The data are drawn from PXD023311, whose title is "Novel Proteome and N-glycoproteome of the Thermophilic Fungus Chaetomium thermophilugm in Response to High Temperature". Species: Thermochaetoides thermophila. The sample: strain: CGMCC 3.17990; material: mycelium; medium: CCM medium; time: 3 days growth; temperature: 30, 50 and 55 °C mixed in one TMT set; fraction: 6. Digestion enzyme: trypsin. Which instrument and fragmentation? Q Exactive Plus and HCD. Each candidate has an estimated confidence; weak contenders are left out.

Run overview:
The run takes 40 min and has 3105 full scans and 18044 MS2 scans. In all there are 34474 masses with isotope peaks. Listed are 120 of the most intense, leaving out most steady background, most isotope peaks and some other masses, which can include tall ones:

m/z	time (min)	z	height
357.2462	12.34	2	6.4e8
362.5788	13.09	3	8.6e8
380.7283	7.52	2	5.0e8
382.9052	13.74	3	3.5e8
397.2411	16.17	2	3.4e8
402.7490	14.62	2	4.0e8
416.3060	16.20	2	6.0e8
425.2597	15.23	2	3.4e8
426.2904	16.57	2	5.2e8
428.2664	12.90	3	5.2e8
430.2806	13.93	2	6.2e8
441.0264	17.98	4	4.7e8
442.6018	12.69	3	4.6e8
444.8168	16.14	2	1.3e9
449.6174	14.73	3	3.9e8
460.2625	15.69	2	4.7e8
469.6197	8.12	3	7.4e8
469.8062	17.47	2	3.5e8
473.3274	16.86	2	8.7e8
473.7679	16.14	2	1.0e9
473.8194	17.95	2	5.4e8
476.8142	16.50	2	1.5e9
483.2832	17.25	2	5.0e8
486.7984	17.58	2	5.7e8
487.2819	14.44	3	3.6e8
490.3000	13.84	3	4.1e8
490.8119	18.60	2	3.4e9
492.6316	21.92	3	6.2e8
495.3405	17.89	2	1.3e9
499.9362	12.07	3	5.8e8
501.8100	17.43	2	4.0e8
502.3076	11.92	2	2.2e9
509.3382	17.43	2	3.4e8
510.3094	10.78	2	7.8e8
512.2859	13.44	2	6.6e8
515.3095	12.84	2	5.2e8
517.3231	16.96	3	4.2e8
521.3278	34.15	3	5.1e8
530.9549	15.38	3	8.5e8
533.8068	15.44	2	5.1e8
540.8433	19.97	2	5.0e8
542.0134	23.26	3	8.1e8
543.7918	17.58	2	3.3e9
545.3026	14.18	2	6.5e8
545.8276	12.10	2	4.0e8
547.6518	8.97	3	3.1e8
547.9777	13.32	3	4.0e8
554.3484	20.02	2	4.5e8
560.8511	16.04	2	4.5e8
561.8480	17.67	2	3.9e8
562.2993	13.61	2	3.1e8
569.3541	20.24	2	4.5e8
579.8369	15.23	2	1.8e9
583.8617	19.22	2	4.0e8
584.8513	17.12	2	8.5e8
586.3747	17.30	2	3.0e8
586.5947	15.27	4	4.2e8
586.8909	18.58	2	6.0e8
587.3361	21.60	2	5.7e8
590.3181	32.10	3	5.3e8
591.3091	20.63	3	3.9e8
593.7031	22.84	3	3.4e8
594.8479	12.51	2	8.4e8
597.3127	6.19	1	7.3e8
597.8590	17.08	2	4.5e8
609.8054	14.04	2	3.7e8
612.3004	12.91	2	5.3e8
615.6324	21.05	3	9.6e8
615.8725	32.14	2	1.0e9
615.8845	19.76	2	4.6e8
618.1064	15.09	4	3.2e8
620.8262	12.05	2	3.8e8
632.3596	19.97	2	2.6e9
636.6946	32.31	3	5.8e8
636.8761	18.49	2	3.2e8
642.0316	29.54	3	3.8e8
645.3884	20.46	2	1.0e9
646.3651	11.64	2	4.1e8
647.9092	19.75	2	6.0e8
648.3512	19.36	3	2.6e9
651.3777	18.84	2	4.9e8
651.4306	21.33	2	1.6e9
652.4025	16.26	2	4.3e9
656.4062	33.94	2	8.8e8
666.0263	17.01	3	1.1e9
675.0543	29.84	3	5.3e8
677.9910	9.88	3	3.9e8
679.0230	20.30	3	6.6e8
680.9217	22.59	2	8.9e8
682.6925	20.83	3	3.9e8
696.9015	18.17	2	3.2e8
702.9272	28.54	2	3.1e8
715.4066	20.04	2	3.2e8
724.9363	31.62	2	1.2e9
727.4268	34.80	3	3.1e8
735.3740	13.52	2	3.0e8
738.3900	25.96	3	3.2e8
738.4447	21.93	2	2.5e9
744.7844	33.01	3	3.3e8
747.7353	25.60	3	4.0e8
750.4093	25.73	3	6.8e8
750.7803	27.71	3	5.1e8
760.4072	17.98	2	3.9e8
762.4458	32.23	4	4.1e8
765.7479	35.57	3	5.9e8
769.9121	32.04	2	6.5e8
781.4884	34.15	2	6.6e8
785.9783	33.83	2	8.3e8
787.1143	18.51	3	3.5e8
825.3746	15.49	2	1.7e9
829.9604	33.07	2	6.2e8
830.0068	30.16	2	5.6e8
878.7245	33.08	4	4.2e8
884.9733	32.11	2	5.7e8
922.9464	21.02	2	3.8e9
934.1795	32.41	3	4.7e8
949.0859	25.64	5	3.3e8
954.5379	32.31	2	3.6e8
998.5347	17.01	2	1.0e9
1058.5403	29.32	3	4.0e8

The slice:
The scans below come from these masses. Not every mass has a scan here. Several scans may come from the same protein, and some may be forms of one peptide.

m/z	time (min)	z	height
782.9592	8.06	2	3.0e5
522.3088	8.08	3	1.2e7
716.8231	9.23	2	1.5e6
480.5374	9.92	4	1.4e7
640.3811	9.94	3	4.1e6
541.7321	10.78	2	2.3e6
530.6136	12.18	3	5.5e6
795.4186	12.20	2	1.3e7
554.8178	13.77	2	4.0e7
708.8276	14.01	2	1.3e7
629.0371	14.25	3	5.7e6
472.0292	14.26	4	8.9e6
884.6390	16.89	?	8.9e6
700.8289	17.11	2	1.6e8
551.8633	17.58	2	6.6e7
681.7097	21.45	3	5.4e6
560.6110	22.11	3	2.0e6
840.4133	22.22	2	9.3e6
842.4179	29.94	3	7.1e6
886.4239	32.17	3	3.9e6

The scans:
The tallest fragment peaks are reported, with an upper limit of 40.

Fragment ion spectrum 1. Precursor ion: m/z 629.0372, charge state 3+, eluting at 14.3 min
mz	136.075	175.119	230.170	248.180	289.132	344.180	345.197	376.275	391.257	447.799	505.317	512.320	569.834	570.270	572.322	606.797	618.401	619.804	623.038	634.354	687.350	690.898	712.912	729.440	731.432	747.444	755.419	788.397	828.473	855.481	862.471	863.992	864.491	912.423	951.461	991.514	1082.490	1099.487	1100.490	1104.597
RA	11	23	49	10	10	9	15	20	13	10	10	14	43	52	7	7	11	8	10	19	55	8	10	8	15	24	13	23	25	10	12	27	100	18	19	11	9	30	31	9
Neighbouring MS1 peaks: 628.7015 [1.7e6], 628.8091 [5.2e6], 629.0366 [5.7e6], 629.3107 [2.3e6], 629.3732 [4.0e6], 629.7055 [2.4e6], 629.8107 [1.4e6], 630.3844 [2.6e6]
Best hit: [+229.1629]-H[+57.0215]K[+229.1629]IEDELEK[+229.1629] (prob. 90%)
Fragment matches: 376.275 y1; 505.317 y2; 618.401 y3; 747.444 y4; 862.471 y5; 991.514 y6; 1104.597 y7; 731.432 y8^2+; 391.257 b2^2+; 447.799 b3^2+; 512.320 b4^2+; 569.834 b5^2+; 634.354 b6^2+; 690.898 b7^2+; 755.419 b8^2+; 729.440 y4-H2O; 623.038 precursor-H2O^3+; 230.170 whole tag

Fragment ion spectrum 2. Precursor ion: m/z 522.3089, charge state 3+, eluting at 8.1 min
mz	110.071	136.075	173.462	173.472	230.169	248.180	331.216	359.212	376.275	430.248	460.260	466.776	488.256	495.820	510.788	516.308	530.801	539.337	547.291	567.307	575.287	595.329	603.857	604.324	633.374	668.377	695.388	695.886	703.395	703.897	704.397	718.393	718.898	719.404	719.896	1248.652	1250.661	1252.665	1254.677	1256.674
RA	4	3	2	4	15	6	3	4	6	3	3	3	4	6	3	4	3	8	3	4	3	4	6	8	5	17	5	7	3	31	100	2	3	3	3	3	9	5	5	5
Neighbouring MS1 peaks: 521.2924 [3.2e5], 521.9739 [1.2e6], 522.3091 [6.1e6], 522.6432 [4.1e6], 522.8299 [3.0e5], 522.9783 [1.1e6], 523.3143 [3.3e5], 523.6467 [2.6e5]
Best hit: [+229.1629]-EESK[+229.1629]GAEK[+229.1629] (prob. 99%)
Fragment matches: 376.275 y1; 633.374 y4; 495.820 y5^2+; 539.337 y6^2+; 603.857 y7^2+; 359.212 b1; 488.256 b2; 575.287 b3; 466.776 b4^2+; 530.801 b6^2+; 595.329 b7^2+; 331.216 a1; 460.260 a2; 547.291 a3; 516.308 precursor-H2O^3+; 230.169 whole tag

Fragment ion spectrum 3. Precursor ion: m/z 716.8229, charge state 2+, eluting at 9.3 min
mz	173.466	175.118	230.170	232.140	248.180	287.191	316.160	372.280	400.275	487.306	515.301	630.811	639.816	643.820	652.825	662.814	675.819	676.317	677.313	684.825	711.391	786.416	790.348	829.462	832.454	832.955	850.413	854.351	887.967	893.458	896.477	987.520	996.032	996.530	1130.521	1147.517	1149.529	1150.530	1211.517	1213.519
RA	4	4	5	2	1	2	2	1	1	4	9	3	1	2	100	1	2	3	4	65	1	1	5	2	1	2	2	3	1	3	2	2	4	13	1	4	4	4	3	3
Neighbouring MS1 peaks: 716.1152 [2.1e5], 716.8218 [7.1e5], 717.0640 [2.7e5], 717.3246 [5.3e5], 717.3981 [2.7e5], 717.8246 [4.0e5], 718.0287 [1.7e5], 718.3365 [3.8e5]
Best hit: [+229.1629]-GLDM[+15.9949]STC[+57.0215]TM[+15.9949]R (prob. 90%)
Fragment matches: 175.118 y1; 287.191 b1; 400.275 b2; 515.301 b3; 850.413 b6; 854.351 y7-CH4SO; 786.416 b6-CH4SO; 372.280 a2; 487.306 a3; 684.825 precursor-CH4SO^2+; 230.170 whole tag

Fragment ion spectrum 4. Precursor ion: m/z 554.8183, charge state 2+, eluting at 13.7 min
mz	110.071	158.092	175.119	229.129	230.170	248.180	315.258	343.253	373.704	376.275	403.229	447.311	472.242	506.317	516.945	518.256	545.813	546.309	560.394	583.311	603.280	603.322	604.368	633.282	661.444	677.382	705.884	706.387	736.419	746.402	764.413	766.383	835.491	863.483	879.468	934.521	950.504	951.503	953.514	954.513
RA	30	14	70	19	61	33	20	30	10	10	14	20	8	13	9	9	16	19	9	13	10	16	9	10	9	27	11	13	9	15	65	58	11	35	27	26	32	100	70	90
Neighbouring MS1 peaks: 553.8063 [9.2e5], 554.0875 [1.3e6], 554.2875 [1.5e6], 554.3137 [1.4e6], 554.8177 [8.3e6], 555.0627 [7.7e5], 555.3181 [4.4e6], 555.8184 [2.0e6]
Best hit: [+229.1629]-LYGNSVAR (prob. 99%)
Fragment matches: 175.119 y1; 603.322 y6; 766.383 y7; 343.253 b1; 506.317 b2; 677.382 b4; 764.413 b5; 863.483 b6; 934.521 b7; 158.092 y1-NH3; 229.129 y2-NH3; 746.402 b5-H2O; 315.258 a1; 736.419 a5; 835.491 a6; 545.813 precursor-H2O^2+; 230.170 whole tag

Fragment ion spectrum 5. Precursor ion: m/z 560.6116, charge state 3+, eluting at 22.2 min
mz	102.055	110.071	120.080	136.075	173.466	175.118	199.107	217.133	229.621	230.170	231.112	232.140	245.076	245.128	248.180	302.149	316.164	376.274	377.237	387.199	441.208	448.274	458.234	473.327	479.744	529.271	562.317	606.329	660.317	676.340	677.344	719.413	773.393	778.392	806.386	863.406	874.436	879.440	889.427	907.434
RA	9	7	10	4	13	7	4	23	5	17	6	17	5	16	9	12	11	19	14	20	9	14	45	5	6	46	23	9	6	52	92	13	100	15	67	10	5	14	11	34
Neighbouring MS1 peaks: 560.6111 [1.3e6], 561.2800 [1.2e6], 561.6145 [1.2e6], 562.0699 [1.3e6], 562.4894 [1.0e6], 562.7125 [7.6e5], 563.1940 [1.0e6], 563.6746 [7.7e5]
Best hit: [+229.1629]-FANDETPFAPEGR (prob. 99%)
Fragment matches: 175.118 y1; 232.140 y2; 458.234 y4; 229.621 y4^2+; 529.271 y5; 676.340 y6; 773.393 y7; 387.199 y7^2+; 874.436 y8; 377.237 b1; 448.274 b2; 562.317 b3; 677.344 b4; 806.386 b5; 907.434 b6; 441.208 y4-NH3; 660.317 b4-NH3; 889.427 b6-H2O; 778.392 a5; 879.440 a6; 199.107 TP internal; 217.133 PF-CO internal; 245.076 DE internal; 245.128 PF internal; 316.164 PFA internal; 102.055 imm E; 120.080 imm F; 230.170 whole tag

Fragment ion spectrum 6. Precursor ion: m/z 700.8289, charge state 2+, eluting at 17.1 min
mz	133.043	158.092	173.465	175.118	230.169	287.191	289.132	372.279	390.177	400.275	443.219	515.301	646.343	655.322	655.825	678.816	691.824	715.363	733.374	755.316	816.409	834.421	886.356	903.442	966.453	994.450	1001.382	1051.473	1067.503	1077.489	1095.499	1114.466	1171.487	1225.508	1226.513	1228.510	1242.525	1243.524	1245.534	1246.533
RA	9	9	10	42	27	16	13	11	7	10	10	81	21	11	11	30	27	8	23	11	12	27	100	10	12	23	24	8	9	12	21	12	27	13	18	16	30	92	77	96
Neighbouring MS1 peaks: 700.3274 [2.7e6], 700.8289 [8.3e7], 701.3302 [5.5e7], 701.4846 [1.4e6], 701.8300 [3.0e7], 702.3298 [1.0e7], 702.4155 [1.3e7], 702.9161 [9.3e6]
Compared with scan 3, this peptide measures about 31.99 Da lighter. Shared peaks include scan 3's b1, b2, b3 and y1.
Best hit: [+229.1629]-GLDMSTC[+57.0215]TMR (prob. 99%)
Fragment matches: 175.118 y1; 755.316 y6; 886.356 y7; 1001.382 y8; 1114.466 y9; 287.191 b1; 400.275 b2; 515.301 b3; 646.343 b4; 733.374 b5; 834.421 b6; 994.450 b7; 1095.499 b8; 158.092 y1-NH3; 289.132 y2-NH3; 390.177 y3-NH3; 715.363 b5-H2O; 816.409 b6-H2O; 1077.489 b8-H2O; 372.279 a2; 966.453 a7; 1067.503 a8; 691.824 precursor-H2O^2+; 133.043 imm C(cam); 230.169 whole tag

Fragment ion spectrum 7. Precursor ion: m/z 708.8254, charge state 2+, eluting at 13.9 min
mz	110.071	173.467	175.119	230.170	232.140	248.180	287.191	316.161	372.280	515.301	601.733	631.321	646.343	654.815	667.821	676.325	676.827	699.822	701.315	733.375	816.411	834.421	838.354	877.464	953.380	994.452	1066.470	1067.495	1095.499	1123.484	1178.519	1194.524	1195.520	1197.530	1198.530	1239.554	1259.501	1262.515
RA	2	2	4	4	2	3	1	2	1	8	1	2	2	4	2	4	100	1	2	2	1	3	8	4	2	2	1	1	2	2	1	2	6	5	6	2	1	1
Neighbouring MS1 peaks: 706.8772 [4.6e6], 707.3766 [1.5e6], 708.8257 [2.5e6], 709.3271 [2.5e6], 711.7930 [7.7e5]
Relative to scan 3, this peptide measures about 16.00 Da lighter. Recurring here: scan 3's b1, b3 and y1. Shifted by that mass: scan 3's b6 to 834.421.
Best hit: [+229.1629]-GLDMSTC[+57.0215]TM[+15.9949]R (prob. 90%)
Fragment matches: 175.119 y1; 287.191 b1; 515.301 b3; 646.343 b4; 733.375 b5; 834.421 b6; 994.452 b7; 1095.499 b8; 838.354 y7-CH4SO; 953.380 y8-CH4SO; 1066.470 y9-CH4SO; 816.411 b6-H2O; 372.280 a2; 676.827 precursor-CH4SO^2+; 699.822 precursor-H2O^2+; 230.170 whole tag

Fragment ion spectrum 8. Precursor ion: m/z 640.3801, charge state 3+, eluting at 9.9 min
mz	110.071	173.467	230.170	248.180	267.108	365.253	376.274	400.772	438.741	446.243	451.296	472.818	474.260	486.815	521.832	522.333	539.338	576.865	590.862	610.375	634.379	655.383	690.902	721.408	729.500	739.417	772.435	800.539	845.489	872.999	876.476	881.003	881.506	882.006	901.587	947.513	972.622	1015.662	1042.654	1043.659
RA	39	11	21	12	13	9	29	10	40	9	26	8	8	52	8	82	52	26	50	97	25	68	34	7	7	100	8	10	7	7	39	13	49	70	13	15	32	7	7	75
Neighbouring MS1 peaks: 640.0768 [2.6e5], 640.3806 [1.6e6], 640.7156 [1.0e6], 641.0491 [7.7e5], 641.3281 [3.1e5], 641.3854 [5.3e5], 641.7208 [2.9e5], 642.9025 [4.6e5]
Best hit: [+229.1629]-K[+229.1629]AAATAAHEAYK[+229.1629] (prob. 99%)
Fragment matches: 376.274 y1; 539.338 y2; 610.375 y3; 739.417 y4; 876.476 y5; 438.741 y5^2+; 947.513 y6; 474.260 y6^2+; 729.500 b3; 365.253 b3^2+; 800.539 b4; 400.772 b4^2+; 901.587 b5; 451.296 b5^2+; 972.622 b6; 486.815 b6^2+; 1043.659 b7; 522.333 b7^2+; 590.862 b8^2+; 655.383 b9^2+; 690.902 b10^2+; 772.435 b11^2+; 721.408 y4-H2O; 1015.662 a7; 634.379 precursor-H2O^3+; 267.108 HE internal; 110.071 imm H; 230.170 whole tag

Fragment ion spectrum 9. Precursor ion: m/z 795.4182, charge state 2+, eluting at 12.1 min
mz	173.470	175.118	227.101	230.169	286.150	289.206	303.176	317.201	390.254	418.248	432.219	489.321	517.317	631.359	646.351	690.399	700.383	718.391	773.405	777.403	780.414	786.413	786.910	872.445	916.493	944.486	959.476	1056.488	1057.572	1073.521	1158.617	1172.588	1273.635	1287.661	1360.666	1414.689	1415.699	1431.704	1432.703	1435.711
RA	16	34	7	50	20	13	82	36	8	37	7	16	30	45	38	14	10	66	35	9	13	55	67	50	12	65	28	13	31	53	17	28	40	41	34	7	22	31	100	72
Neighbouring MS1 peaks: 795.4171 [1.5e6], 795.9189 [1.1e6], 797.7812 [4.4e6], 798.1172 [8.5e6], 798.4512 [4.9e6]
Best hit: [+229.1629]-STVNSPELTEQR (prob. 99%)
Fragment matches: 175.118 y1; 303.176 y2; 432.219 y3; 646.351 y5; 872.445 y7; 959.476 y8; 1073.521 y9; 1172.588 y10; 1273.635 y11; 317.201 b1; 418.248 b2; 517.317 b3; 631.359 b4; 718.391 b5; 944.486 b7; 1057.572 b8; 1158.617 b9; 1287.661 b10; 286.150 y2-NH3; 1056.488 y9-NH3; 700.383 b5-H2O; 289.206 a1; 390.254 a2; 489.321 a3; 690.399 a5; 916.493 a7; 786.413 precursor-H2O^2+; 786.910 precursor-NH3^2+; 227.101 PE internal; 230.169 whole tag

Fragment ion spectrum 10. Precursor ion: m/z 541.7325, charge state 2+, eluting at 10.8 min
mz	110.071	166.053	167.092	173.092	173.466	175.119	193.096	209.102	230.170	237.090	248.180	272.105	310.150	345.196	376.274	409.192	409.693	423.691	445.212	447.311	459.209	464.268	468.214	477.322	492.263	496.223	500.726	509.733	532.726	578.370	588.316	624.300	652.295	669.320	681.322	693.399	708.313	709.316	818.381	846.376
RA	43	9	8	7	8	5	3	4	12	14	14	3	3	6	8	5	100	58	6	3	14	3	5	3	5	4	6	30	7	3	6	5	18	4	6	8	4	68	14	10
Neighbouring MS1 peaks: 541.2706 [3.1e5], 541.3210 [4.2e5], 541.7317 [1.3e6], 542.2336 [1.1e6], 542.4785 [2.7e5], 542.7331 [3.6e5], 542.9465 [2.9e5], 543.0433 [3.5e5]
Best hit: [+229.1629]-DFC[+57.0215]GHAM[+15.9949] (prob. 99%)
Fragment matches: 166.053 y1; 237.090 y2; 345.196 b1; 492.263 b2; 652.295 b3; 709.316 b4; 846.376 b5; 423.691 b5^2+; 459.209 b6^2+; 173.092 y2-CH4SO; 310.150 y3-CH4SO; 464.268 a2; 624.300 a3; 681.322 a4; 818.381 a5; 509.733 precursor-CH4SO^2+; 532.726 precursor-H2O^2+; 209.102 HA internal; 110.071 imm H; 230.170 whole tag

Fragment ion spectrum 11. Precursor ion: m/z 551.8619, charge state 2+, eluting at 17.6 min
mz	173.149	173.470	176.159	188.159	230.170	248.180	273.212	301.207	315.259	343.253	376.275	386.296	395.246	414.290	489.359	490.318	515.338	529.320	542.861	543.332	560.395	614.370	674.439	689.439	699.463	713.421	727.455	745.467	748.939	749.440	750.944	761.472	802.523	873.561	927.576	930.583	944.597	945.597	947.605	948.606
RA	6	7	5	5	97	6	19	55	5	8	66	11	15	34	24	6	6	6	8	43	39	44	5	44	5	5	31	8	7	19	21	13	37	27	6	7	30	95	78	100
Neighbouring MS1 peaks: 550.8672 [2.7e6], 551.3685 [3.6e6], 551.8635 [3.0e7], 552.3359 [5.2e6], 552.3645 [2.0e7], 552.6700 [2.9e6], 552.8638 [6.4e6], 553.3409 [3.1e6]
Best hit: no peptide assigned

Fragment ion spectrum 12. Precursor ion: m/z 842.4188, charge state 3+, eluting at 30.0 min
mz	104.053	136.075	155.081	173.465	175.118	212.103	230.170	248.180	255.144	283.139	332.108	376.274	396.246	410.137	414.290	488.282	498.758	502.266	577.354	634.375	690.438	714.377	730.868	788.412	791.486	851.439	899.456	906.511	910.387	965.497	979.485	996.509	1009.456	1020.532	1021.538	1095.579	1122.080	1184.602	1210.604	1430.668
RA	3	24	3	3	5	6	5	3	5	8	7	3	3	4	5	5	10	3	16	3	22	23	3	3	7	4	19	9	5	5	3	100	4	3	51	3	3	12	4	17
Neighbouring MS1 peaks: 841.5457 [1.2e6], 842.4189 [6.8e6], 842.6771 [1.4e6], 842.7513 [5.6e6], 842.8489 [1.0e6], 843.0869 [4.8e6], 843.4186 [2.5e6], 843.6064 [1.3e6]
Best hit: [+229.1629]-ALYLTDDYMDVPGGAPEAIER (prob. 99%)
Fragment matches: 175.118 y1; 488.282 y4; 714.377 y6; 899.456 y9; 996.509 y10; 498.758 y10^2+; 1095.579 y11; 1210.604 y12; 414.290 b2; 577.354 b3; 690.438 b4; 791.486 b5; 906.511 b6; 1021.538 b7; 1184.602 b8; 1430.668 b10; 979.485 y10-NH3; 155.081 PG internal; 212.103 PGG internal; 283.139 PGGA internal; 332.108 TDD internal; 410.137 DYM internal; 104.053 imm M; 136.075 imm Y; 230.170 whole tag

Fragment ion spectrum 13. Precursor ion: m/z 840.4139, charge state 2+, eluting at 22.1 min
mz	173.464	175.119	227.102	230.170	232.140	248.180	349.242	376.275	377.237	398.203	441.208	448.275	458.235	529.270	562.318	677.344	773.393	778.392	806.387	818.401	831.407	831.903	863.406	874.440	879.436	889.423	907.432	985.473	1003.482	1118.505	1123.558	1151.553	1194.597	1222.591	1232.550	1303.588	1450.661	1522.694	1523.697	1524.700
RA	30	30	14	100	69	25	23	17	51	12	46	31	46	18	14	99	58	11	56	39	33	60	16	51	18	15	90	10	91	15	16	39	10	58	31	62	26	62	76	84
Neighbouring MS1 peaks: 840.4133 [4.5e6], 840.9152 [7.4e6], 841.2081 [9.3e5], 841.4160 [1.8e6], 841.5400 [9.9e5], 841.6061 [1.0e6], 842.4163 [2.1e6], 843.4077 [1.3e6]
Same neutral mass as scan 5, in a different charge state and at about the same time. Recurring here: scan 5's b5, b6, y1, y2, y4, y5, y7 and y8.
Best hit: [+229.1629]-FANDETPFAPEGR (prob. 99%)
Fragment matches: 175.119 y1; 232.140 y2; 458.235 y4; 529.270 y5; 773.393 y7; 874.440 y8; 1003.482 y9; 1118.505 y10; 1232.550 y11; 1303.588 y12; 377.237 b1; 448.275 b2; 562.318 b3; 677.344 b4; 806.387 b5; 907.432 b6; 1151.553 b8; 1222.591 b9; 441.208 y4-NH3; 985.473 y9-H2O; 889.423 b6-H2O; 349.242 a1; 778.392 a5; 879.436 a6; 1123.558 a8; 1194.597 a9; 831.407 precursor-H2O^2+; 831.903 precursor-NH3^2+; 227.102 PE internal; 230.170 whole tag

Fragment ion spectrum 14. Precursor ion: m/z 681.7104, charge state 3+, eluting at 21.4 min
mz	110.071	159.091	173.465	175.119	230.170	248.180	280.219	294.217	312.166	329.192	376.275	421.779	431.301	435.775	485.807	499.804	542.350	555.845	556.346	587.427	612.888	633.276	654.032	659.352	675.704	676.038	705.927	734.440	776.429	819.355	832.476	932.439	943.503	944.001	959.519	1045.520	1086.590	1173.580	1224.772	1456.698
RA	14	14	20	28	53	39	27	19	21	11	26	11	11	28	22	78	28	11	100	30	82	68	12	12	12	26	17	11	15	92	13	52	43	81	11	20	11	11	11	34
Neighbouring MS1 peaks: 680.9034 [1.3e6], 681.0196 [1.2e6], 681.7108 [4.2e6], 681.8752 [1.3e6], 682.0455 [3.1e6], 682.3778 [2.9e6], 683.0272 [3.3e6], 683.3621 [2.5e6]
Best hit: [+229.1629]-K[+229.1629]PGEQLLWGC[+57.0215]SPGR (prob. 99%)
Fragment matches: 175.119 y1; 329.192 y3; 633.276 y6; 819.355 y7; 932.439 y8; 1045.520 y9; 1173.580 y10; 1456.698 y13; 587.427 b1; 294.217 b1^2+; 435.775 b4^2+; 499.804 b5^2+; 556.346 b6^2+; 1224.772 b7; 612.888 b7^2+; 705.927 b8^2+; 734.440 b9^2+; 312.166 y3-NH3; 675.704 precursor-H2O^3+; 676.038 precursor-NH3^3+; 159.091 imm W; 230.170 whole tag

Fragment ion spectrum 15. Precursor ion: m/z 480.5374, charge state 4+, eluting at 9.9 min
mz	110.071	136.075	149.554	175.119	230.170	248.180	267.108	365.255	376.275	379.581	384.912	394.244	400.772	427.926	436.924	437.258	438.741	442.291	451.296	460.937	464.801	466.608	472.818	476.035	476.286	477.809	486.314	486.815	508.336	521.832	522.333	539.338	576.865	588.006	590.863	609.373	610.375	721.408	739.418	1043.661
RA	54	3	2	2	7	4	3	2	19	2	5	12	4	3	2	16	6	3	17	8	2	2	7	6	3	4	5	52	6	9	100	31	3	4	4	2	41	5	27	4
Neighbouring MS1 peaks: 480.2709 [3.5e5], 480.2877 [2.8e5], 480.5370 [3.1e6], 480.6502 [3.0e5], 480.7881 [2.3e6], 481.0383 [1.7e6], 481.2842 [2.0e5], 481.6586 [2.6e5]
Same neutral mass as scan 8, at another charge and at about the same time. The peaks in common include that scan's b7, b7^2+, b8^2+, y1, y2, y3, y4 and y5^2+.
Best hit: [+229.1629]-K[+229.1629]AAATAAHEAYK[+229.1629] (prob. 99%)
Fragment matches: 376.275 y1; 539.338 y2; 610.375 y3; 739.418 y4; 438.741 y5^2+; 365.255 b3^2+; 400.772 b4^2+; 451.296 b5^2+; 486.815 b6^2+; 1043.661 b7; 522.333 b7^2+; 590.863 b8^2+; 394.244 b8^3+; 437.258 b9^3+; 460.937 b10^3+; 721.408 y4-H2O; 442.291 b5-H2O^2+; 477.809 b6-H2O^2+; 476.035 precursor-H2O^4+; 476.286 precursor-NH3^4+; 267.108 HE internal; 110.071 imm H; 136.075 imm Y; 230.170 whole tag

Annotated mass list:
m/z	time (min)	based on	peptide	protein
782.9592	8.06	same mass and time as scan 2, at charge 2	[+229.1629]-EESK[+229.1629]GAEK[+229.1629]	14-3-3 domain-containing protein (G0SBN0)
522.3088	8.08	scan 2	[+229.1629]-EESK[+229.1629]GAEK[+229.1629]	14-3-3 domain-containing protein (G0SBN0)
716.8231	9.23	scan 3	[+229.1629]-GLDM[+15.9949]STC[+57.0215]TM[+15.9949]R	Rab GDP dissociation inhibitor (G0S8F2)
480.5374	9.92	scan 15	[+229.1629]-K[+229.1629]AAATAAHEAYK[+229.1629]	14-3-3 domain-containing protein (G0SBN0)
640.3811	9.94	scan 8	[+229.1629]-K[+229.1629]AAATAAHEAYK[+229.1629]	14-3-3 domain-containing protein (G0SBN0)
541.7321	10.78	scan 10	[+229.1629]-DFC[+57.0215]GHAM[+15.9949]	Rab GDP dissociation inhibitor (G0S8F2)
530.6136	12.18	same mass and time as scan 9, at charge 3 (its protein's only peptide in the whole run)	[+229.1629]-STVNSPELTEQR	Putative phosphoinositide binding protein (G0S411) (rests on one peptide)
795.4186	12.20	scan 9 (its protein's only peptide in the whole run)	[+229.1629]-STVNSPELTEQR	Putative phosphoinositide binding protein (G0S411) (rests on one peptide)
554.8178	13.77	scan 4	[+229.1629]-LYGNSVAR	Rab GDP dissociation inhibitor (G0S8F2)
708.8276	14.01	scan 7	[+229.1629]-GLDMSTC[+57.0215]TM[+15.9949]R	Rab GDP dissociation inhibitor (G0S8F2)
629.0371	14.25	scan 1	[+229.1629]-H[+57.0215]K[+229.1629]IEDELEK[+229.1629]	14-3-3 domain-containing protein (G0SBN0)
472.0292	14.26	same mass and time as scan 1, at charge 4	[+229.1629]-H[+57.0215]K[+229.1629]IEDELEK[+229.1629]	14-3-3 domain-containing protein (G0SBN0)
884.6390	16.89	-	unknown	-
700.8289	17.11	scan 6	[+229.1629]-GLDMSTC[+57.0215]TMR	Rab GDP dissociation inhibitor (G0S8F2)
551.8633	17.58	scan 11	unknown	-
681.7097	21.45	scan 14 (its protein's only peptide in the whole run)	[+229.1629]-K[+229.1629]PGEQLLWGC[+57.0215]SPGR	Uncharacterized protein (G0S879) (rests on one peptide)
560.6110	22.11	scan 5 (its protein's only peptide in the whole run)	[+229.1629]-FANDETPFAPEGR	Putative cap-binding protein (G0SE05) (rests on one peptide)
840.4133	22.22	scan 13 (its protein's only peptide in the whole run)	[+229.1629]-FANDETPFAPEGR	Putative cap-binding protein (G0SE05) (rests on one peptide)
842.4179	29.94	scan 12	[+229.1629]-ALYLTDDYMDVPGGAPEAIER	Rab GDP dissociation inhibitor (G0S8F2)
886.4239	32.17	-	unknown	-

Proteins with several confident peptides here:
- Scans 1, 2, 8 and 15: 3 peptides of 14-3-3 domain-containing protein (CTHT_0054160, G0SBN0, Chaetomium thermophilum). These scans cover residues 71-78, 88-96 and 143-154 of its 269 residues.
- Scans 3, 4, 6, 7, 10 and 12: 4 peptides of Rab GDP dissociation inhibitor (CTHT_0029670, G0S8F2, Chaetomium thermophilum). These scans cover residues 170-179, 193-220 and 223-230 of its 465 residues.